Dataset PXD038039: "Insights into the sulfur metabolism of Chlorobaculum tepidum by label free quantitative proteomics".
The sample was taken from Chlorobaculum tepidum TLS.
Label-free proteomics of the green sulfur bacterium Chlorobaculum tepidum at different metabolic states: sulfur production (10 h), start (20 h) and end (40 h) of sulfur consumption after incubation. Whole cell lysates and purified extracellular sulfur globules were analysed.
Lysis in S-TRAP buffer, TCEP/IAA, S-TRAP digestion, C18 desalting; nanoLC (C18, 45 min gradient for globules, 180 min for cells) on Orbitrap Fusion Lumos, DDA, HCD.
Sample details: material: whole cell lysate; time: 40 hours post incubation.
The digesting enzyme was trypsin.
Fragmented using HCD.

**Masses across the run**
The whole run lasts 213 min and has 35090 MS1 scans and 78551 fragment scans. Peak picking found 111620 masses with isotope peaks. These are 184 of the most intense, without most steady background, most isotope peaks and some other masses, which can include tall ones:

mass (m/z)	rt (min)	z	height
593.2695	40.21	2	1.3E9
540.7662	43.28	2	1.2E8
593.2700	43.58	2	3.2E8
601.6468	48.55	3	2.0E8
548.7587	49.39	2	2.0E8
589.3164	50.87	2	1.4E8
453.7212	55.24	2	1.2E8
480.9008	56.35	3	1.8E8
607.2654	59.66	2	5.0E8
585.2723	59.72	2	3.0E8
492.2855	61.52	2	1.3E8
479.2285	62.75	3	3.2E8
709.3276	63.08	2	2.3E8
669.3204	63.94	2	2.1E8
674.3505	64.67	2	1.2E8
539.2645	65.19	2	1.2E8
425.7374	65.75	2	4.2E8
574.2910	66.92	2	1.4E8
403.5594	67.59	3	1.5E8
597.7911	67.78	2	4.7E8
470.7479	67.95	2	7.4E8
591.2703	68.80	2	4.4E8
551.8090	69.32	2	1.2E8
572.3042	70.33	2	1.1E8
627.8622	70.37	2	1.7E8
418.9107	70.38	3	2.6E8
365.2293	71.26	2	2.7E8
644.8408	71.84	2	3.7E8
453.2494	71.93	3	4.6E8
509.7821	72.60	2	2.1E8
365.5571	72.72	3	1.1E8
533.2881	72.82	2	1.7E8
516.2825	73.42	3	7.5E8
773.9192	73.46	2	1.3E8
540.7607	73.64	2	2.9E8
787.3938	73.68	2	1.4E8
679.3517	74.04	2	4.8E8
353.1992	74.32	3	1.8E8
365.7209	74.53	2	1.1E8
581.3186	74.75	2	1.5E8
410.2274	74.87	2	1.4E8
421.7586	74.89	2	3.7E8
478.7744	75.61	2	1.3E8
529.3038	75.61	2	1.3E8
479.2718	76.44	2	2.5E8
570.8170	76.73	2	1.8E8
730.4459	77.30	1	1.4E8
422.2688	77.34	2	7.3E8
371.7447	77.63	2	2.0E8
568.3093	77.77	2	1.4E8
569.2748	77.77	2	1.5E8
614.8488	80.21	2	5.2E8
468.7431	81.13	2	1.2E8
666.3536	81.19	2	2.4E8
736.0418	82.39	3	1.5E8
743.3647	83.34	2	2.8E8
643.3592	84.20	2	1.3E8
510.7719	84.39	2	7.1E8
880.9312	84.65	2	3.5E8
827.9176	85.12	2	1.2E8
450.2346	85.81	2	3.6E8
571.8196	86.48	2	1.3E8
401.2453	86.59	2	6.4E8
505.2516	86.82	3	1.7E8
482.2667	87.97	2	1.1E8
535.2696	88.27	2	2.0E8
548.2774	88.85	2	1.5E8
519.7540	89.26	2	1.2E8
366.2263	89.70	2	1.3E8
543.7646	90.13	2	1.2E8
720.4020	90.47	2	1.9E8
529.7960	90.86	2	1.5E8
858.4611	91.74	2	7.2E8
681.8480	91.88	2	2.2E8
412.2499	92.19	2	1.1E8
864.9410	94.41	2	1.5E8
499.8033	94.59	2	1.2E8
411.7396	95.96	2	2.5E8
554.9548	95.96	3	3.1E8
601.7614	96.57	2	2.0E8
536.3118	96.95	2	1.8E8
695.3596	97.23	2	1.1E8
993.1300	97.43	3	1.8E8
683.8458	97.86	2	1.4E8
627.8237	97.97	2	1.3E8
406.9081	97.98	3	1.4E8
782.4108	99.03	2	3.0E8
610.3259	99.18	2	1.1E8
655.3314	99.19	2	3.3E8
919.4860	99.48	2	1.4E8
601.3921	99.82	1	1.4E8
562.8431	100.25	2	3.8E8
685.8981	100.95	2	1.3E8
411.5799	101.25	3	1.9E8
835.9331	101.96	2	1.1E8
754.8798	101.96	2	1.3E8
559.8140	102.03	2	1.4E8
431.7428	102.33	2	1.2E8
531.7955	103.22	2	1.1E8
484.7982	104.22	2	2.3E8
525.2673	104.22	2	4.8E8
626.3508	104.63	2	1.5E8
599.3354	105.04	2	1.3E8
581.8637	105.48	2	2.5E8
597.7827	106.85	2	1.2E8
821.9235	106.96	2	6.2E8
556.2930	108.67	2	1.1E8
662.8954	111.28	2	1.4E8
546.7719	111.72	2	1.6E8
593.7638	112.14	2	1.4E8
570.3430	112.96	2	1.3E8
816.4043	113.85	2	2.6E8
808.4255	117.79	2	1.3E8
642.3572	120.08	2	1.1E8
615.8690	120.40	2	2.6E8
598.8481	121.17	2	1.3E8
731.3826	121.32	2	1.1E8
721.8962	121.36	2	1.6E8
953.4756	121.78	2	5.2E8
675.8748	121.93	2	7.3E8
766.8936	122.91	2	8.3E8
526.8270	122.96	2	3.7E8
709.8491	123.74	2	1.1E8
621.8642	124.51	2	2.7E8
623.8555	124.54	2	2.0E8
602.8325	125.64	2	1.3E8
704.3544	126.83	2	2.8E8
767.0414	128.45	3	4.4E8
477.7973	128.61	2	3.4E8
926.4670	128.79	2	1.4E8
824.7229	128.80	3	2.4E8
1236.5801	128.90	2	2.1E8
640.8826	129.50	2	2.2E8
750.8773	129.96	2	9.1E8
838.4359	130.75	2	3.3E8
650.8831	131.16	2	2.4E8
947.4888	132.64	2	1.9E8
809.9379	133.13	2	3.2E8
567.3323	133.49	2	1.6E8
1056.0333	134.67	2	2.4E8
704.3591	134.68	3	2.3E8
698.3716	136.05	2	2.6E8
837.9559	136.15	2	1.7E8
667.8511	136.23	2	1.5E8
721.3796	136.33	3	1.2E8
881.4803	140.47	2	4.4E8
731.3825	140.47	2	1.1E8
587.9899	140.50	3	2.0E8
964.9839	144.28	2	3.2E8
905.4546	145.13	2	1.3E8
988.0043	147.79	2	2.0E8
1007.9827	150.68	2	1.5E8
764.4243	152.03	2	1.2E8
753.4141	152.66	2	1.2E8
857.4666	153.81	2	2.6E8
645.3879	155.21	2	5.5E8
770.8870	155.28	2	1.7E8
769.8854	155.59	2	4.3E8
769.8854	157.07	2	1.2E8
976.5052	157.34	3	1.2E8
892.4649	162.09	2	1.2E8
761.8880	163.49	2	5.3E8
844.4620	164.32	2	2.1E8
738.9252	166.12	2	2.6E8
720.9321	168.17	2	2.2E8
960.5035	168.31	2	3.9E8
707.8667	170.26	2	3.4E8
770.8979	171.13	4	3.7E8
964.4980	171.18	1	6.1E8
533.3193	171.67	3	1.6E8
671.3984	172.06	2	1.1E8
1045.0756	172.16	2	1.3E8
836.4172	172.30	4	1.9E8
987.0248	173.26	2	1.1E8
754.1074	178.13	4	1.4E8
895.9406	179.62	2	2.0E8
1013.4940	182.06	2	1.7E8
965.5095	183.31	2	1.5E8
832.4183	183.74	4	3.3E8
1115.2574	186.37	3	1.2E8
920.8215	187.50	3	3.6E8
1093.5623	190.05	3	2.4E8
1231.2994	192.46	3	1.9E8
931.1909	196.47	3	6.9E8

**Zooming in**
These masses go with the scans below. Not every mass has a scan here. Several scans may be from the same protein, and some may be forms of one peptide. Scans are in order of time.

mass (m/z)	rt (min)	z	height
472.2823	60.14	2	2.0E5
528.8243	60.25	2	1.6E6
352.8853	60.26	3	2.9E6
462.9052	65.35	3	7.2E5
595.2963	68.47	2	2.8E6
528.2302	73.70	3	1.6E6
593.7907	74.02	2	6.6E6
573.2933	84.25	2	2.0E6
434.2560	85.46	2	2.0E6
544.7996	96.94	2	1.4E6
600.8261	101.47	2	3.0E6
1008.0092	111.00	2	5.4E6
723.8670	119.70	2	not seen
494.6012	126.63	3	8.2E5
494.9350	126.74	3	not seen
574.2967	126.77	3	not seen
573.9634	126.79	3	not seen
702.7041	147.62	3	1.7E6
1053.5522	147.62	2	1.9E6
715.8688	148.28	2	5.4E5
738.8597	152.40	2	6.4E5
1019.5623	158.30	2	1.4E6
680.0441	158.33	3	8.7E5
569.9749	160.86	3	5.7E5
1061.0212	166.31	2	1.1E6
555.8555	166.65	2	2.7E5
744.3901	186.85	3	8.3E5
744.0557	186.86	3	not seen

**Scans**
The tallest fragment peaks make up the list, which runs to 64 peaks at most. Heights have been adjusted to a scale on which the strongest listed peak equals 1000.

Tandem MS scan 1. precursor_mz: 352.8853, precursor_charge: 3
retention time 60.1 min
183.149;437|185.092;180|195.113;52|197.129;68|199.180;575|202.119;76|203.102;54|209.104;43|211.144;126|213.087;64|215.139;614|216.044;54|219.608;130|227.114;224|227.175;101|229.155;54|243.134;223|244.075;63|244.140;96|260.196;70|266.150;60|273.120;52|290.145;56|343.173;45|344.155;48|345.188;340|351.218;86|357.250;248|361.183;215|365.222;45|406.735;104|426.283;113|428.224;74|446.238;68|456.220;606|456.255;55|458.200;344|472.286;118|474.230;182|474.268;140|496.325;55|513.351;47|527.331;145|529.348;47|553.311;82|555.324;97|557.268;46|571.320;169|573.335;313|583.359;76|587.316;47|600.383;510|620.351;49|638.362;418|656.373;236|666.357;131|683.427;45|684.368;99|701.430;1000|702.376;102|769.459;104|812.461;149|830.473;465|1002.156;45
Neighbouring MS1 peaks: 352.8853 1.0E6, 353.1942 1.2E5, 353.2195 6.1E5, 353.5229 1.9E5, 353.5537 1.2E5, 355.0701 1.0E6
Assignments:
  260.196 y2 +IK
  357.250 y3 +P
  513.351 y4 +R
  600.383 y5 +S
  701.430 y6 +T
  351.218 y6^2
  830.473 y7 +E
  472.286 y8^2 +L
  227.175 b2 +LL
  496.325 y4-NH3
  583.359 y5-NH3
  812.461 y7-H2O
  406.735 y7-H2O^2
  199.180 a2
  345.188 internal TSR
  474.230 internal ETSR
First choice: LLETSRPIK
P(correct): 0.99

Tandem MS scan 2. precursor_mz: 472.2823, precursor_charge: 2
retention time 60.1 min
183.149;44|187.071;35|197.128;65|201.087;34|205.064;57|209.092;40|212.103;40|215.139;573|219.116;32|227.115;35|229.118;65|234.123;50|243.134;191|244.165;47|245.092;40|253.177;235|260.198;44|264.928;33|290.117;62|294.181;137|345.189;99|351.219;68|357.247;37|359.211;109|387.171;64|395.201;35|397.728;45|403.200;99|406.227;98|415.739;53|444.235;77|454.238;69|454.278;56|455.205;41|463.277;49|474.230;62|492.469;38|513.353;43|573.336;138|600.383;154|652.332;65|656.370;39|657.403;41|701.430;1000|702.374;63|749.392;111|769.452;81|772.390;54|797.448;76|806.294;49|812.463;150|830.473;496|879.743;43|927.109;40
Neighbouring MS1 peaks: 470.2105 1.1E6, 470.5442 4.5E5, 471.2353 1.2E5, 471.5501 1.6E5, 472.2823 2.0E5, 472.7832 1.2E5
Compared with scan 1, the neutral mass is about 113.08 Da lighter. Shared peaks include scan 1's y2, y3, y4, y5, y6, y6^2 and y7. Shifted by that mass, divided by the ion's charge: scan 1's y8^2 to 415.739 (y7^2 here).
Assignments:
  260.198 y2 +IK
  357.247 y3 +P
  513.353 y4 +R
  600.383 y5 +S
  701.430 y6 +T
  351.219 y6^2
  830.473 y7 +E
  415.739 y7^2
  243.134 b2 +LE
  797.448 b7
  812.463 y7-H2O
  215.139 a2
  769.452 a7
  463.277 precursor-H2O^2
  345.189 internal TSR
  454.278 internal SRPI
  474.230 internal ETSR
First choice: LETSRPIK
P(correct): 0.99

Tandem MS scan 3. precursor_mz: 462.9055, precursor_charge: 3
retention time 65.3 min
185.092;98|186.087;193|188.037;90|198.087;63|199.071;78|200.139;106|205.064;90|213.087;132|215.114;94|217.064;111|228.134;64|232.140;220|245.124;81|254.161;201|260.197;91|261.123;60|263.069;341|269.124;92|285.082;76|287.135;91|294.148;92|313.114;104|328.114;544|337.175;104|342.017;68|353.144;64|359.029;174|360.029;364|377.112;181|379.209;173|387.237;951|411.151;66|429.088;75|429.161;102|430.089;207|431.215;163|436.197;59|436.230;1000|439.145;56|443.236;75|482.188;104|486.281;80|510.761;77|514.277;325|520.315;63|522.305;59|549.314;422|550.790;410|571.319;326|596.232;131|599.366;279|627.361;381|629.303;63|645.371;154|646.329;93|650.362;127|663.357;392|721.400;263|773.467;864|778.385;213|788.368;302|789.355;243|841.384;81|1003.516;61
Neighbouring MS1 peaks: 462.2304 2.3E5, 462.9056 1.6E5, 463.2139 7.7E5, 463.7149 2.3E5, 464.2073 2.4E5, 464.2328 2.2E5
Assignments:
  260.197 y2 +LK
  520.315 y4 +PY
  773.467 y6 +PR
  387.237 y6^2
  1003.516 y8 +DD
  550.790 y9^2 +P
  186.087 b3 +GGA
  287.135 b4 +T
  269.124 b4-H2O
  596.232 b7-H2O
  328.114 internal PDD
  429.161 internal TPDD
  514.277 internal PRPY
  627.361 internal PRPYL
First choice: GGATPDDPRPYLK
P(correct): 0.99
Further peaks fit a co-eluting peptide: M[Oxidation]DNLGFGR, 2+, precursor 463.21. Ions: y2 232.140, b2 263.069, b3 377.112, y3 379.209, y4 436.230, y5 549.314, y6 663.357, y7 778.385

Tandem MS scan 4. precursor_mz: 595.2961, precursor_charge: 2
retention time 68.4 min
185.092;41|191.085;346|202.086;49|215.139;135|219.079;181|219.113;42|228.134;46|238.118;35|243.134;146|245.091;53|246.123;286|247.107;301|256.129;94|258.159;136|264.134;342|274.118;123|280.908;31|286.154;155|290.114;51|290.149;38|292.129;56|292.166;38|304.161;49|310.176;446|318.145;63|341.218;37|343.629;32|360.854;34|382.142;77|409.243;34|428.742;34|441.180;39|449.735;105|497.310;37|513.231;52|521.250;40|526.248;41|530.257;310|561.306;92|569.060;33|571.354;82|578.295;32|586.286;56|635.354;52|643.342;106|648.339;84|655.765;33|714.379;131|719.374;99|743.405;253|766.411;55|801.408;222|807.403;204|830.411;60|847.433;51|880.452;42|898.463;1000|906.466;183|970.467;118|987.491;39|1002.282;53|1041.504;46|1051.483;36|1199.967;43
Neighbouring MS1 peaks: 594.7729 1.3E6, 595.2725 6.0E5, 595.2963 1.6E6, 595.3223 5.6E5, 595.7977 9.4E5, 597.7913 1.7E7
Assignments:
  304.161 y2 +ER
  530.257 y4 +PE
  643.342 y5 +L
  714.379 y6 +A
  801.408 y7 +S
  898.463 y8 +P
  449.735 y8^2
  292.129 b2 +QY
  286.154 y2-H2O
  513.231 y4-NH3
  880.452 y8-H2O
  274.118 b2-H2O
  264.134 a2
  586.286 precursor-H2O^2
  238.118 internal PSA-H2O
  256.129 internal PSA
First choice: QYPSALPEER
P(correct): 0.99
Further peaks fit a co-eluting peptide: M[Oxidation]AYGDTIM[Oxidation]VR, 2+, precursor 594.77. Ions: b2 219.079, b3 382.142, y5 635.354, y7 807.403, y8 970.467, y9 1041.504

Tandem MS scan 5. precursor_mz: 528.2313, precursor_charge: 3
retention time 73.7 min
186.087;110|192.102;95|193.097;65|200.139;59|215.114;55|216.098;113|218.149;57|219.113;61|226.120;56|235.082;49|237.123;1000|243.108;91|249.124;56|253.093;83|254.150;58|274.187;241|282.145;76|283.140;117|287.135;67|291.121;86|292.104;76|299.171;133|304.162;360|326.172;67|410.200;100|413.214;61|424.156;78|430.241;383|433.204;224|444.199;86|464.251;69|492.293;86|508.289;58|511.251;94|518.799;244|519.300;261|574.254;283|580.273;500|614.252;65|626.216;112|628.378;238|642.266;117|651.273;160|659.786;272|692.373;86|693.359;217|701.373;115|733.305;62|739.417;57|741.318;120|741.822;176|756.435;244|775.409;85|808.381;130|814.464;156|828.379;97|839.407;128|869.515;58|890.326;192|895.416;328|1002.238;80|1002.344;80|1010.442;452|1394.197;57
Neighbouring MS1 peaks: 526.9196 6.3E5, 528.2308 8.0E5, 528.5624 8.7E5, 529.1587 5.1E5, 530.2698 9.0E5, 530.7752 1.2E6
Assignments:
  304.162 y2 +ER
  433.204 y3 +E
  580.273 y4 +F
  693.359 y5 +L
  808.381 y6 +D
  895.416 y7 +S
  1010.442 y8 +D
  574.254 y9^2 +H
  659.786 y11^2 +GN
  741.318 y12^2 +Y
  890.326 b8
  287.135 y2-NH3
  651.273 y11-NH3^2
  237.123 a2
  253.093 internal HD
  424.156 internal GNHD
  741.822 y12^2 iso1
First choice: TYGNHDSDLFEER
P(correct): 0.99
Further peaks fit a co-eluting peptide: QGIQVVPSAR, 2+, precursor 527.80. Ions: b2 186.087, b3 299.171, y4 430.241, y6 628.378, y7 756.435, y8 869.515

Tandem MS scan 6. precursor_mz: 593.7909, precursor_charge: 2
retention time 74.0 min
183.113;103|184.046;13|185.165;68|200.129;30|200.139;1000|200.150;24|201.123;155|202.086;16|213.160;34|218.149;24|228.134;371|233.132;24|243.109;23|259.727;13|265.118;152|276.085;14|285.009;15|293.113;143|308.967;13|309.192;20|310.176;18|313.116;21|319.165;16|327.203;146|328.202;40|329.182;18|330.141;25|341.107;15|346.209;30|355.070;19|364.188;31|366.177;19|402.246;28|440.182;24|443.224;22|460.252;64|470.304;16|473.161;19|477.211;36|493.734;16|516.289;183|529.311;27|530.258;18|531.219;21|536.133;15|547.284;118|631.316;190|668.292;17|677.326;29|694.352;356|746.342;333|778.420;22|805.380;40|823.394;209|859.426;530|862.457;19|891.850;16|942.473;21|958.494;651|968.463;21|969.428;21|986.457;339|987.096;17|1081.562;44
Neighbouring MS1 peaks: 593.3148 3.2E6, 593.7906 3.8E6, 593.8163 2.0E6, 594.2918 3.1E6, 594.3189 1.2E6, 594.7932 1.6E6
Assignments:
  218.149 y2 +AK
  346.209 y3 +Q
  460.252 y4 +N
  547.284 y5 +S
  694.352 y6 +F
  823.394 y7 +E
  986.457 y8 +Y
  493.734 y8^2
  201.123 b2 +SI
  364.188 b3 +Y
  969.428 b8
  200.139 y2-H2O
  329.182 y3-NH3
  443.224 y4-NH3
  530.258 y5-NH3
  677.326 y6-NH3
  805.380 y7-H2O
  183.113 b2-H2O
  330.141 internal SNQ
  440.182 internal YEF
  477.211 internal FSNQ
First choice: SIYEFSNQAK
P(correct): 0.99
Further peaks fit a co-eluting peptide: NIVIDDNQVR, 2+, precursor 593.31. Ions: b2 228.134, b3 327.203, y3 402.246, y4 516.289, y5 631.316, y6 746.342, y7 859.426, y8 958.494

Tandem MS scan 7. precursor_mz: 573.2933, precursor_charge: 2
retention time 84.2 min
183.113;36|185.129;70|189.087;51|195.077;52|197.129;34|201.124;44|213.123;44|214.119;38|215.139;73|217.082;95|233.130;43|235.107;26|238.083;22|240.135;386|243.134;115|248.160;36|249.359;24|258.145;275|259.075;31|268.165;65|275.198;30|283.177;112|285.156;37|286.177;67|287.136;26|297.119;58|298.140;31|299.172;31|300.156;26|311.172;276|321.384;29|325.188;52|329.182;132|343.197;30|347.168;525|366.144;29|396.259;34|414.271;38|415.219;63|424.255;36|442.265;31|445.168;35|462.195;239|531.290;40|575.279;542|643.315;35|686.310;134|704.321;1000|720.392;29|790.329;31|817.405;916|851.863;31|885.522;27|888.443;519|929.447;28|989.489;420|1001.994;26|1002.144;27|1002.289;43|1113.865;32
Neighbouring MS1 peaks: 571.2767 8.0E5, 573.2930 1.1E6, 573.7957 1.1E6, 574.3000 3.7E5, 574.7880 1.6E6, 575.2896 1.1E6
Assignments:
  347.168 y3 +GDR
  462.195 y4 +D
  575.279 y5 +I
  704.321 y6 +E
  817.405 y7 +L
  888.443 y8 +A
  989.489 y9 +T
  258.145 b3 +GVT
  329.182 b4 +A
  442.265 b5 +L
  445.168 y4-NH3
  686.310 y6-H2O
  240.135 b3-H2O
  311.172 b4-H2O
  424.255 b5-H2O
  414.271 a5
  183.113 internal VT-H2O
  185.129 internal AL
  201.124 internal VT
  215.139 internal LE-CO
  243.134 internal LE
  268.165 internal TAL-H2O
  286.177 internal TAL
  415.219 internal TALE
First choice: GVTALEIDGDR
P(correct): 0.99

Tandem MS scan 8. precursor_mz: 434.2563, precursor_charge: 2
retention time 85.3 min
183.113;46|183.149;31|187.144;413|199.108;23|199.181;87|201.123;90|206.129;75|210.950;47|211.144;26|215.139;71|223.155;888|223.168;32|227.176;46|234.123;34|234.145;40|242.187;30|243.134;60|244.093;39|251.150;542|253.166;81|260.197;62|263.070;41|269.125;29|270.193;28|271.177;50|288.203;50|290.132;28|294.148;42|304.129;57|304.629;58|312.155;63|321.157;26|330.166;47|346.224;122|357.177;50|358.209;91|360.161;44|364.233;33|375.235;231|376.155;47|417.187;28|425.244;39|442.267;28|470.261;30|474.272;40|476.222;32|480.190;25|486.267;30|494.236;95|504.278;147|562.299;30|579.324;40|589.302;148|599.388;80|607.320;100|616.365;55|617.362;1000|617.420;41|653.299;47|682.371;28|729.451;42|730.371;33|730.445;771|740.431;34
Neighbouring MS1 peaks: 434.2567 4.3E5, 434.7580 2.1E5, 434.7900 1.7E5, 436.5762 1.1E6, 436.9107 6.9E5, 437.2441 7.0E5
Assignments:
  288.203 y2 +IR
  375.235 y3 +S
  504.278 y4 +E
  617.362 y5 +L
  730.445 y6 +L
  251.150 b2 +HL
  364.233 b3 +L
  270.193 y2-H2O
  271.177 y2-NH3
  358.209 y3-NH3
  486.267 y4-H2O
  346.224 b3-H2O
  562.299 b5-H2O
  223.155 a2
  183.113 internal SI-H2O
  199.181 internal LL-CO
  201.123 internal SI
  215.139 internal LE-CO
  227.176 internal LL
  243.134 internal LE
  312.155 internal LES-H2O
  330.166 internal LES
First choice: HLLESIR
P(correct): 0.99
Further peaks fit a co-eluting peptide: HLGADLIK, 2+, precursor 433.76. Ions: y2 260.197, b5 494.236, b6 607.320, y6 616.365, y7 729.451

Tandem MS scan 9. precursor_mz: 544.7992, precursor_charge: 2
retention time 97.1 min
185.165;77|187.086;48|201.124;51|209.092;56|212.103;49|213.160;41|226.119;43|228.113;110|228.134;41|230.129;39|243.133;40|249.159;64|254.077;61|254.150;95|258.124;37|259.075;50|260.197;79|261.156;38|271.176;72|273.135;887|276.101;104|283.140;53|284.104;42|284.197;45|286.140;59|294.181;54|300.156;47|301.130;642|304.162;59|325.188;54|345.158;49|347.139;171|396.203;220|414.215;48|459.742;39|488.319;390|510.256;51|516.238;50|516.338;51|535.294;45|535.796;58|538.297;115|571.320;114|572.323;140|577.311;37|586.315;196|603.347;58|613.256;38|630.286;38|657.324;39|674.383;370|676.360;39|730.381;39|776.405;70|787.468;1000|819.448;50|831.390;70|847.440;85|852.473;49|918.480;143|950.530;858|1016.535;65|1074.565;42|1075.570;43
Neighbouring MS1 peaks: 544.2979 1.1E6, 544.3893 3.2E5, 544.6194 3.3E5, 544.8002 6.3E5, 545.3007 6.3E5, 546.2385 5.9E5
Assignments: nothing assigned
First choice: no confident match
Part of the spectrum fits: HYLADTVLR, 2+, precursor 544.30. Ions: b2 301.130, b3 414.215, y4 488.319, y5 603.347, y6 674.383, y7 787.468, y8 950.530

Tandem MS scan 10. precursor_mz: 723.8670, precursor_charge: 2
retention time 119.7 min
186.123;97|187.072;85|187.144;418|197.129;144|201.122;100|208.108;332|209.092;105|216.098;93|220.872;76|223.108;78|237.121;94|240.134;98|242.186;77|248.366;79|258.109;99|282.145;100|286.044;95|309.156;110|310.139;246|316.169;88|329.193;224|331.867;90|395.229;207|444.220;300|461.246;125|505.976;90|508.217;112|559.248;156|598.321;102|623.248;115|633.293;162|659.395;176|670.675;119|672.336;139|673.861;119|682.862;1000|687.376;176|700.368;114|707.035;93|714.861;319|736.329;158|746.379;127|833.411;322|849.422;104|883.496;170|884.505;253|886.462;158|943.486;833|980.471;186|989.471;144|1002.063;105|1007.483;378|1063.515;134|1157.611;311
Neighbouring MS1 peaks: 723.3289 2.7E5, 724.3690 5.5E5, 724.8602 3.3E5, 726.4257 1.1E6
Assignments:
  508.217 y4
  623.248 y5 +D
  736.329 y6 +I
  849.422 y7 +L
  1007.483 y9 +GT
  598.321 b6
  329.193 y3-CH4SO
  444.220 y4-CH4SO
  559.248 y5-CH4SO
  672.336 y6-CH4SO
  886.462 y8-CH4SO
  943.486 y9-CH4SO
  989.471 y9-H2O
  1157.611 y11-CH4SO
  208.108 b2-H2O
  209.092 b2-NH3
  309.156 b3-H2O
  310.139 b3-NH3
  714.861 precursor-H2O^2
First choice: QPTIGTLIDDAM[Oxidation]R
P(correct): 0.90

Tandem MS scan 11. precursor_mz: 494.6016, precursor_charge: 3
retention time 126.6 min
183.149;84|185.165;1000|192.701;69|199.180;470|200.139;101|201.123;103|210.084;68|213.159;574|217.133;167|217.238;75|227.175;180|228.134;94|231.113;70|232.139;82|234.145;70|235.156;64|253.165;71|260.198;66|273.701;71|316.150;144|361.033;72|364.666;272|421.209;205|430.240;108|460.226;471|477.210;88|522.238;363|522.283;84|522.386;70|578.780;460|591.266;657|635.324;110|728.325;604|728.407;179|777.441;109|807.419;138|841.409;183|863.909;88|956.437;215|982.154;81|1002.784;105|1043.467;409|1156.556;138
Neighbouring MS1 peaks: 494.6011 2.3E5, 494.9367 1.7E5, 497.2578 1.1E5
Assignments:
  232.139 y2 +GR
  460.226 y5 +GNG
  591.266 y6 +M
  728.325 y7 +H
  364.666 y7^2
  841.409 y8 +L
  421.209 y8^2
  956.437 y9 +D
  1043.467 y10 +S
  522.238 y10^2
  1156.556 y11 +L
  578.780 y11^2
  635.324 y12^2 +I
  213.159 b2 +VL
  185.165 a2
  199.180 internal LI-CO
  201.123 internal LS
  227.175 internal LI
  316.150 internal LSD
First choice: VLILSDLHMGNGGR
P(correct): 0.99

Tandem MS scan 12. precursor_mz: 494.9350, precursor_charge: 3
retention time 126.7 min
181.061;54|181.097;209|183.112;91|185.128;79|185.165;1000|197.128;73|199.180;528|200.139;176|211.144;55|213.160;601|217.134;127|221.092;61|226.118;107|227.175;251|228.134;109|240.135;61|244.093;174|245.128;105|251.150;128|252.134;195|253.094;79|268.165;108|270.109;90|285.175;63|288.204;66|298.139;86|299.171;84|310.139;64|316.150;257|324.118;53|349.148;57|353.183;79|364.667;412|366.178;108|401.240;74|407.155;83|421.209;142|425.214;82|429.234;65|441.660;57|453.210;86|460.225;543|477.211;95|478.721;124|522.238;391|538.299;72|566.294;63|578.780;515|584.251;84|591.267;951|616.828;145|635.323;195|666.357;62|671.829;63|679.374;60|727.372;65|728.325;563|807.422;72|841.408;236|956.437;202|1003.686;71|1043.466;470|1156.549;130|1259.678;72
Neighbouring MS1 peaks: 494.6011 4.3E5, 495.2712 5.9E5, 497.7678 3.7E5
Assignments:
  460.225 y5
  591.267 y6 +M
  728.325 y7 +H
  364.667 y7^2
  841.408 y8 +L
  421.209 y8^2
  956.437 y9 +D
  478.721 y9^2
  1043.466 y10 +S
  522.238 y10^2
  1156.549 y11 +L
  578.780 y11^2
  635.323 y12^2 +I
  213.160 b2 +VL
  616.828 b12-H2O^2
  185.165 a2
  199.180 internal LI-CO
  227.175 internal LI
  251.150 internal LH
  298.139 internal LSD-H2O
  316.150 internal LSD
  366.178 internal DLH
  429.234 internal ILSD
  453.210 internal SDLH
First choice: VLILSDLHMGNGGR picked at isotope +1
P(correct): 0.99

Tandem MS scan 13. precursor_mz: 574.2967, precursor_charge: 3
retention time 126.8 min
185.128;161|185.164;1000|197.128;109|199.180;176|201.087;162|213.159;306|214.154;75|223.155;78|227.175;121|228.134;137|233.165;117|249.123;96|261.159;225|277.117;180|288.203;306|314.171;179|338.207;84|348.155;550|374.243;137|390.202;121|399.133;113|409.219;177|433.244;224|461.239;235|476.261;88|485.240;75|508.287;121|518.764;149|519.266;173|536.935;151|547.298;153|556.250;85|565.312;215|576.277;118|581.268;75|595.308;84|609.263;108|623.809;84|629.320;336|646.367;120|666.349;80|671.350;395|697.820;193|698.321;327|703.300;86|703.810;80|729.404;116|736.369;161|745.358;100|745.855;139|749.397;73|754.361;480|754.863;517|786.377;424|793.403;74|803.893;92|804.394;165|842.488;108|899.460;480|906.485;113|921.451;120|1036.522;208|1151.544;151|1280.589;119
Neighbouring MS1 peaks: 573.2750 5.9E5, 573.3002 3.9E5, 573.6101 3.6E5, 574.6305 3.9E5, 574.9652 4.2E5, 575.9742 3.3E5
Assignments:
  409.219 y3 +FSR
  508.287 y4 +V
  671.350 y5 +Y
  786.377 y6 +D
  899.460 y7 +L
  1036.522 y8 +H
  518.764 y8^2
  1151.544 y9 +D
  576.277 y9^2
  1280.589 y10 +E
  697.820 y11^2 +N
  754.361 y12^2 +L
  803.893 y13^2 +V
  213.159 b2 +IV
  745.358 y12-H2O^2
  745.855 y12-NH3^2
  666.349 b6-H2O
  804.394 b7-NH3
  185.164 a2
  228.134 internal LN
  519.266 y8^2 iso1
  698.321 y11^2 iso1
  754.863 y12^2 iso1
First choice: IVLNEDHLDYVFSR picked at isotope +1
P(correct): 0.99

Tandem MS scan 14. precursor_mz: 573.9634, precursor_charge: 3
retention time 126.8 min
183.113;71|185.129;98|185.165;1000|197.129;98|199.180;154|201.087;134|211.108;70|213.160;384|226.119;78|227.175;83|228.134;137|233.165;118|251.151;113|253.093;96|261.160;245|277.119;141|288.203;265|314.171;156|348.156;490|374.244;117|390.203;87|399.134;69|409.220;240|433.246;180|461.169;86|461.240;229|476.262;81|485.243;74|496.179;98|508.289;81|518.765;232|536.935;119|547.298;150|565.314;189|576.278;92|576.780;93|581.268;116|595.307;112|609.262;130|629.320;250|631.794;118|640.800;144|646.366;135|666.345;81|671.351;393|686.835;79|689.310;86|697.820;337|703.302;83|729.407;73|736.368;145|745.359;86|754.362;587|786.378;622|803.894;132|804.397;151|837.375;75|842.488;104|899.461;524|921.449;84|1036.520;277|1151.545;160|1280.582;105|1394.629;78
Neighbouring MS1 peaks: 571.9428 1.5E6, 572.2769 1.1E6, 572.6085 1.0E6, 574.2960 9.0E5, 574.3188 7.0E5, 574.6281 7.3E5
Assignments:
  409.220 y3 +FSR
  508.289 y4 +V
  671.351 y5 +Y
  786.378 y6 +D
  899.461 y7 +L
  1036.520 y8 +H
  518.765 y8^2
  1151.545 y9 +D
  576.278 y9^2
  1280.582 y10 +E
  640.800 y10^2
  1394.629 y11 +N
  697.820 y11^2
  754.362 y12^2 +L
  803.894 y13^2 +V
  213.160 b2 +IV
  631.794 y10-H2O^2
  689.310 y11-NH3^2
  745.359 y12-H2O^2
  666.345 b6-H2O
  185.165 a2
  228.134 internal LN
  251.151 internal HL
  253.093 internal DH
  496.179 internal NEDH
  576.780 y9^2 iso1
  804.397 y13^2 iso1
First choice: IVLNEDHLDYVFSR
P(correct): 0.99

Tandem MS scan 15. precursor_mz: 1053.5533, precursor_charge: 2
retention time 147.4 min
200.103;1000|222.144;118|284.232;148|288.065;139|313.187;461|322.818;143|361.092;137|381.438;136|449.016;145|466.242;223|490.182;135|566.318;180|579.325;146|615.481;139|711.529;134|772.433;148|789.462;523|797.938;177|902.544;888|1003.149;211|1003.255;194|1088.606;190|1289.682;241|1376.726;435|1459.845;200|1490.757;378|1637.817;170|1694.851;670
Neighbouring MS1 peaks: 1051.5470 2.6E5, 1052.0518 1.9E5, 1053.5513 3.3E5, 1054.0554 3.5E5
Assignments:
  466.242 y3 +YQR
  579.325 y4 +L
  789.462 y6 +PI
  902.544 y7 +L
  1088.606 y9 +AD
  1289.682 y11 +SN
  1376.726 y12 +S
  1490.757 y13 +N
  1637.817 y14 +F
  1694.851 y15 +G
  200.103 b2 +AQ
  313.187 b3 +I
  772.433 y6-NH3
First choice: AQIVGFNSSNADLPILYQR
P(correct): 0.99

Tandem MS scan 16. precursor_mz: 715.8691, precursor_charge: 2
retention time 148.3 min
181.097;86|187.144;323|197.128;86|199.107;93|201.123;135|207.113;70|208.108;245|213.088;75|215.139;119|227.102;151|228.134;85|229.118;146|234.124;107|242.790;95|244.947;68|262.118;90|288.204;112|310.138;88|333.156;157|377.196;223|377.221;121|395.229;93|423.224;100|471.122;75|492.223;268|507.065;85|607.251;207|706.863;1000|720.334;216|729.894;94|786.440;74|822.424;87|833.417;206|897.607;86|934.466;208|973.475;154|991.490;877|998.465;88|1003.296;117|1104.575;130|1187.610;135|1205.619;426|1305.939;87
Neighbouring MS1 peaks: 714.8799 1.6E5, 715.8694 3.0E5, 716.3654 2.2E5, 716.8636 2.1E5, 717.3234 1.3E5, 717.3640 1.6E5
Relative to scan 10, the neutral mass is about 16.00 Da lighter. Moved by the same mass: scan 10's y4 to 492.223, y5 to 607.251, y6 to 720.334, y7 to 833.417, y9 to 991.490.
Assignments:
  377.196 y3 +AMR
  492.223 y4 +D
  607.251 y5 +D
  720.334 y6 +I
  833.417 y7 +L
  934.466 y8 +T
  991.490 y9 +G
  1104.575 y10 +I
  1205.619 y11 +T
  973.475 y9-H2O
  1187.610 y11-H2O
  208.108 b2-H2O
  310.138 b3-NH3
  423.224 b4-NH3
  706.863 precursor-H2O^2
  181.097 internal PT-H2O
  187.144 internal TI-CO
  197.128 internal TI-H2O
  199.107 internal PT
  201.123 internal ID-CO
  215.139 internal TI
  229.118 internal ID
First choice: QPTIGTLIDDAMR
P(correct): 0.99

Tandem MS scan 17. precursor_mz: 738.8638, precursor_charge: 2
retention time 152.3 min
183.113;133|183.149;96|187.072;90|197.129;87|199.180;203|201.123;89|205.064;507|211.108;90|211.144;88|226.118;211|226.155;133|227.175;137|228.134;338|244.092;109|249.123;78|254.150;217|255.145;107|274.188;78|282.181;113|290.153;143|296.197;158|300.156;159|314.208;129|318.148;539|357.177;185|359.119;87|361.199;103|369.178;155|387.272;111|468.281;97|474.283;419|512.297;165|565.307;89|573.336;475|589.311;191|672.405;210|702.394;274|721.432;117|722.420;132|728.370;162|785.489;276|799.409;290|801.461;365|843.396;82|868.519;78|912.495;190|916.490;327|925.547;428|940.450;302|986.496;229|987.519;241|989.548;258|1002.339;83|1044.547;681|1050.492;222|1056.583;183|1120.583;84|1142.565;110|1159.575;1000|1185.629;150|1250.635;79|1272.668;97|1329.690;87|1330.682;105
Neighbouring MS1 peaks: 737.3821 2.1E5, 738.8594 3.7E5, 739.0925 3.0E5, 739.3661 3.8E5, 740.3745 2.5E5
Assignments:
  361.199 y2 +WR
  474.283 y3 +L
  589.311 y4 +D
  702.394 y5 +I
  801.461 y6 +V
  916.490 y7 +D
  987.519 y8 +A
  1044.547 y9 +G
  1159.575 y10 +D
  1272.668 y11 +I
  1329.690 y12 +G
  205.064 b2 +M[Oxidation]G
  318.148 b3 +I
  254.150 b3-CH4SO
  369.178 b4-CH4SO
  290.153 a3
  244.092 internal DGA
  359.119 internal DGAD
  1330.682 y12 iso1
First choice: M[Oxidation]GIDGADVIDLWR
P(correct): 0.99
Further peaks fit a co-eluting peptide: LNEMGM[Oxidation]LVGEIVR, 2+, precursor 738.88. Ions: b2 228.134, y2 274.188, b3 357.177, y3 387.272, y5 573.336, y6 672.405, y7 785.489, y9 989.548, y10 1120.583

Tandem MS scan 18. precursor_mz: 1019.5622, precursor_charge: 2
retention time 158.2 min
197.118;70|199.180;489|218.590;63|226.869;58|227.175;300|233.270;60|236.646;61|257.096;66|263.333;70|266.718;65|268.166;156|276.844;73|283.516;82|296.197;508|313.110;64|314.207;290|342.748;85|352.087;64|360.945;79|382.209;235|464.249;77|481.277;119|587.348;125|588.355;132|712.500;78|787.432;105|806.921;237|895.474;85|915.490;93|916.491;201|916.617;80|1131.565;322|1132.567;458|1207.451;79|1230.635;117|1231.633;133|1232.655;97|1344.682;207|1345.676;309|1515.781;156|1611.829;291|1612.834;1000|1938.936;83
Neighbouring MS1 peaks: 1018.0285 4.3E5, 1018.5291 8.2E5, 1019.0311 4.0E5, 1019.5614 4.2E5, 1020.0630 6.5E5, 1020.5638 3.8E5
Assignments:
  587.348 y5
  787.432 y7 +AE
  915.490 y8 +Q
  1131.565 y10 +SE
  1230.635 y11 +V
  1344.682 y12 +N
  1611.829 y15 +PGL
  227.175 b2 +LI
  314.207 b3 +S
  296.197 b3-H2O
  199.180 a2
  268.166 internal LPG
  382.209 internal PGLN
  481.277 internal PGLNV
  1231.633 y11 iso1
  1345.676 y12 iso1
First choice: LISLPGLNVSEQAEGEIIR
P(correct): 0.99

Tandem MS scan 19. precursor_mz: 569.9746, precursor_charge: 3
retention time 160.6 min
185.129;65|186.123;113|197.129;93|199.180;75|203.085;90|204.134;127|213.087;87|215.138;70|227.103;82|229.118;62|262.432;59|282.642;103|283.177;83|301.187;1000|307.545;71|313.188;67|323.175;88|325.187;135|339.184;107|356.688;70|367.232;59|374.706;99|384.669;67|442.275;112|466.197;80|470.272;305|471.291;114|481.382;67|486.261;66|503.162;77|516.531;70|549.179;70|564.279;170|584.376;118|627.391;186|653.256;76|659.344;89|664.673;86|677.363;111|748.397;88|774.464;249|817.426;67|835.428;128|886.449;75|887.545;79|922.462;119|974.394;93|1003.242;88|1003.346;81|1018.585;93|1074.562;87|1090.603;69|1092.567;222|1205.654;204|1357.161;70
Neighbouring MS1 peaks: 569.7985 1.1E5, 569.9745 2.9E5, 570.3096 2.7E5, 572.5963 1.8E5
Assignments:
  204.134 y2 +GK
  301.187 y3 +P
  471.291 y5 +GI
  584.376 y6 +L
  203.085 b2 +AM
  186.123 y2-H2O
  283.177 y3-H2O
  325.187 internal GIPG
  564.279 internal PSLHE
  677.363 internal PSLHEL
First choice: AMPSLHELASSLGIPGK
P(correct): 0.90

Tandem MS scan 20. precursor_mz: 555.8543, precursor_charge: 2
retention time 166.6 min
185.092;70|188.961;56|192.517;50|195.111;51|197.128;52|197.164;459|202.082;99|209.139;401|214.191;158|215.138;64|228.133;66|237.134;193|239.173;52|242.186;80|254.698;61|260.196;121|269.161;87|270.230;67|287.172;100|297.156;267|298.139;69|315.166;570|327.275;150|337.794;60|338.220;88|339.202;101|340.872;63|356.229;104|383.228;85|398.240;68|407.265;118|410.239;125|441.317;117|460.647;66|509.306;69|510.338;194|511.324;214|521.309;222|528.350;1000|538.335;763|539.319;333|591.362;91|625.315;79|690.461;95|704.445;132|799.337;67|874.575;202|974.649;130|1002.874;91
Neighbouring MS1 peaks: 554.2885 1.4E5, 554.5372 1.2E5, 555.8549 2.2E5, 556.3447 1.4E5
Assignments:
  260.196 y2 +LK
  407.265 y3 +F
  690.461 y6 +GLI
  874.575 y8 +AL
  237.134 b2 +HV
  591.362 b6
  704.445 b7 +I
  242.186 y2-H2O
  209.139 a2
First choice: HVALGLIFLK
P(correct): 0.99

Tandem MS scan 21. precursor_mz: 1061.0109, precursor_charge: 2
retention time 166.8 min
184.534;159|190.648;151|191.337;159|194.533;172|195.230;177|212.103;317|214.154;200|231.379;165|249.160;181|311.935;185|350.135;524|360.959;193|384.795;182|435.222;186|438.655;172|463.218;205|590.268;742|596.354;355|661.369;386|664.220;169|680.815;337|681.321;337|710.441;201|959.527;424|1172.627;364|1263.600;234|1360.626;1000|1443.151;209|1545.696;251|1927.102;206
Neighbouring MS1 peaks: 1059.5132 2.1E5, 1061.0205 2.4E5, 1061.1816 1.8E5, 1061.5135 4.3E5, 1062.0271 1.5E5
Assignments:
  590.268 y5
  1360.626 y12
  680.815 y12^2
  1545.696 y14 +AN
  350.135 b3 +ADY
  463.218 b4 +I
  435.222 a4
  681.321 y12^2 iso1
First choice: ADYILANPPFNISDWGGDR
P(correct): 0.90

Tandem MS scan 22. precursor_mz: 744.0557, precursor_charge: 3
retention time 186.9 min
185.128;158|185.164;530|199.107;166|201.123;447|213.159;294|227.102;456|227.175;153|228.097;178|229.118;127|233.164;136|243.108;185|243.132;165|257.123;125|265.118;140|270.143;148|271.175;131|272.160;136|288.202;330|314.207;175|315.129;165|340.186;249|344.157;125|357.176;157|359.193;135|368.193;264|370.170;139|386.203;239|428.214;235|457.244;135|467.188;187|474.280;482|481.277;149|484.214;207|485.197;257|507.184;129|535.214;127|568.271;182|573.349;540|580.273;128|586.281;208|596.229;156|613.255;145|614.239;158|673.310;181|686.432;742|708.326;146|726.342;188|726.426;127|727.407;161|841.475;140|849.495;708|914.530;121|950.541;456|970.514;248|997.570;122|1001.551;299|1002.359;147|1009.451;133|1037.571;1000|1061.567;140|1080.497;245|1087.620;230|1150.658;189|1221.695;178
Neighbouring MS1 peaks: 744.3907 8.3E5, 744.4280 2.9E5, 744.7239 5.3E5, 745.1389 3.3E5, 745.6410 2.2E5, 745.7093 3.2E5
Assignments:
  288.202 y2 +LR
  474.280 y3 +W
  573.349 y4 +V
  686.432 y5 +L
  849.495 y6 +Y
  950.541 y7 +T
  1037.571 y8 +S
  1150.658 y9 +L
  1221.695 y10 +A
  213.159 b2 +IV
  1009.451 b8
  1080.497 b9 +A
  271.175 y2-NH3
  185.164 a2
  314.207 a3
  185.128 internal AL
  201.123 internal LS
  229.118 internal VE
  243.108 internal NQ
  265.118 internal TY
  272.160 internal ALS
  535.214 internal EYNQ
First choice: IVEYNQFDALSTYLVWLR
P(correct): 0.99

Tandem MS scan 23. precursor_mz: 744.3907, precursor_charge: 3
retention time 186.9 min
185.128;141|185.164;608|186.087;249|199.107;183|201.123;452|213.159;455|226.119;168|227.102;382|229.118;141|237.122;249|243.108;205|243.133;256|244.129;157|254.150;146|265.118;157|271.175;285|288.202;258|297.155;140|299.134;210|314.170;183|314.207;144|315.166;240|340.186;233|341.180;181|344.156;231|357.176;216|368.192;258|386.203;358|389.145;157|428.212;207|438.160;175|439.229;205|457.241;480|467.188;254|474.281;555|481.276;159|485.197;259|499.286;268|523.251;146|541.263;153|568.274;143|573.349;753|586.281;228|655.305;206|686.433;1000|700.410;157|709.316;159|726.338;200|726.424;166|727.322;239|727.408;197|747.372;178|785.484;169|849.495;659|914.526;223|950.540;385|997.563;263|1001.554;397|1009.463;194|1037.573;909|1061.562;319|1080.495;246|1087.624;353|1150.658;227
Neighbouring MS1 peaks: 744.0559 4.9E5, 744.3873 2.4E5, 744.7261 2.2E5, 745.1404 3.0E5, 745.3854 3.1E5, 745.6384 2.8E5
Assignments:
  288.202 y2 +LR
  474.281 y3 +W
  573.349 y4 +V
  686.433 y5 +L
  849.495 y6 +Y
  950.540 y7 +T
  1037.573 y8 +S
  1150.658 y9 +L
  213.159 b2 +IV
  747.372 b6
  1009.463 b8 +FD
  1080.495 b9 +A
  271.175 y2-NH3
  185.164 a2
  314.207 a3
First choice: IVEYNQFDALSTYLVWLR picked at isotope +1
P(correct): 0.99

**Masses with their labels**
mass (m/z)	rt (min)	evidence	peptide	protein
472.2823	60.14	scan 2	LETSRPIK	Uncharacterized protein (Q8KE13)
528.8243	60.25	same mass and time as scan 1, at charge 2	LLETSRPIK	Uncharacterized protein (Q8KE13)
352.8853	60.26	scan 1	LLETSRPIK	Uncharacterized protein (Q8KE13)
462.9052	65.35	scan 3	GGATPDDPRPYLK	Predicted 3'-5' exonuclease PolB-like domain-containing protein (Q8KBU0)
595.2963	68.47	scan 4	QYPSALPEER	Uncharacterized protein (Q8KE13)
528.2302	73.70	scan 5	TYGNHDSDLFEER	Uncharacterized protein (Q8KE13)
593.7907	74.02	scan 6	SIYEFSNQAK	Uncharacterized protein (Q8KE13)
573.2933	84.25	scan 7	GVTALEIDGDR	Uncharacterized protein (Q8KE13)
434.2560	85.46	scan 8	HLLESIR	Uncharacterized protein (Q8KE13)
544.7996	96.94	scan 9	unknown	-
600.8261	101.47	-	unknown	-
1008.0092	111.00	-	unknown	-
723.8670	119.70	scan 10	QPTIGTLIDDAM[Oxidation]R	hsdM-1
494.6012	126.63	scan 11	VLILSDLHMGNGGR	Uncharacterized protein (Q8KE13)
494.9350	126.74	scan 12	VLILSDLHMGNGGR picked at isotope +1	Uncharacterized protein (Q8KE13)
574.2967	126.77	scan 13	IVLNEDHLDYVFSR picked at isotope +1	Uncharacterized protein (Q8KE13)
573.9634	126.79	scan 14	IVLNEDHLDYVFSR	Uncharacterized protein (Q8KE13)
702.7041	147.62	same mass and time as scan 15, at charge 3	AQIVGFNSSNADLPILYQR	Predicted 3'-5' exonuclease PolB-like domain-containing protein (Q8KBU0)
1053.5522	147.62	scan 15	AQIVGFNSSNADLPILYQR	Predicted 3'-5' exonuclease PolB-like domain-containing protein (Q8KBU0)
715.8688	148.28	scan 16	QPTIGTLIDDAMR	hsdM-1
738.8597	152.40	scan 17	M[Oxidation]GIDGADVIDLWR	Predicted 3'-5' exonuclease PolB-like domain-containing protein (Q8KBU0)
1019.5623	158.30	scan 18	LISLPGLNVSEQAEGEIIR	Predicted 3'-5' exonuclease PolB-like domain-containing protein (Q8KBU0)
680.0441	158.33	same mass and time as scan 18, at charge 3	LISLPGLNVSEQAEGEIIR	Predicted 3'-5' exonuclease PolB-like domain-containing protein (Q8KBU0)
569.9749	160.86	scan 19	AMPSLHELASSLGIPGK	Predicted 3'-5' exonuclease PolB-like domain-containing protein (Q8KBU0)
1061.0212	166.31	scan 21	ADYILANPPFNISDWGGDR	hsdM-1
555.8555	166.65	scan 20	HVALGLIFLK	hsdM-1
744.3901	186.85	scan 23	IVEYNQFDALSTYLVWLR picked at isotope +1	Predicted 3'-5' exonuclease PolB-like domain-containing protein (Q8KBU0)
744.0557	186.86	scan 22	IVEYNQFDALSTYLVWLR	Predicted 3'-5' exonuclease PolB-like domain-containing protein (Q8KBU0)

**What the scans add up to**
- Scans 1, 2, 4, 5, 6, 7, 8, 11, 12, 13 and 14: 9 peptides of Uncharacterized protein (CT0880, Q8KE13). These scans cover residues 64-72, 79-92, 158-170, 177-183, 245-254, 286-295, 345-355 and 389-402 of its 407 residues.
- Scans 3, 15, 17, 18, 19, 22 and 23: 6 peptides of Predicted 3'-5' exonuclease PolB-like domain-containing protein (CT1692, Q8KBU0). These scans cover residues 46-58, 83-101, 112-130, 175-204 and 211-228 of its 274 residues.
- Scans 10, 16, 20 and 21: 3 peptides of site-specific DNA-methyltransferase (adenine-specific) (hsdM-1, Q8KEL3). These scans cover residues 39-48, 98-110 and 286-304 of its 531 residues.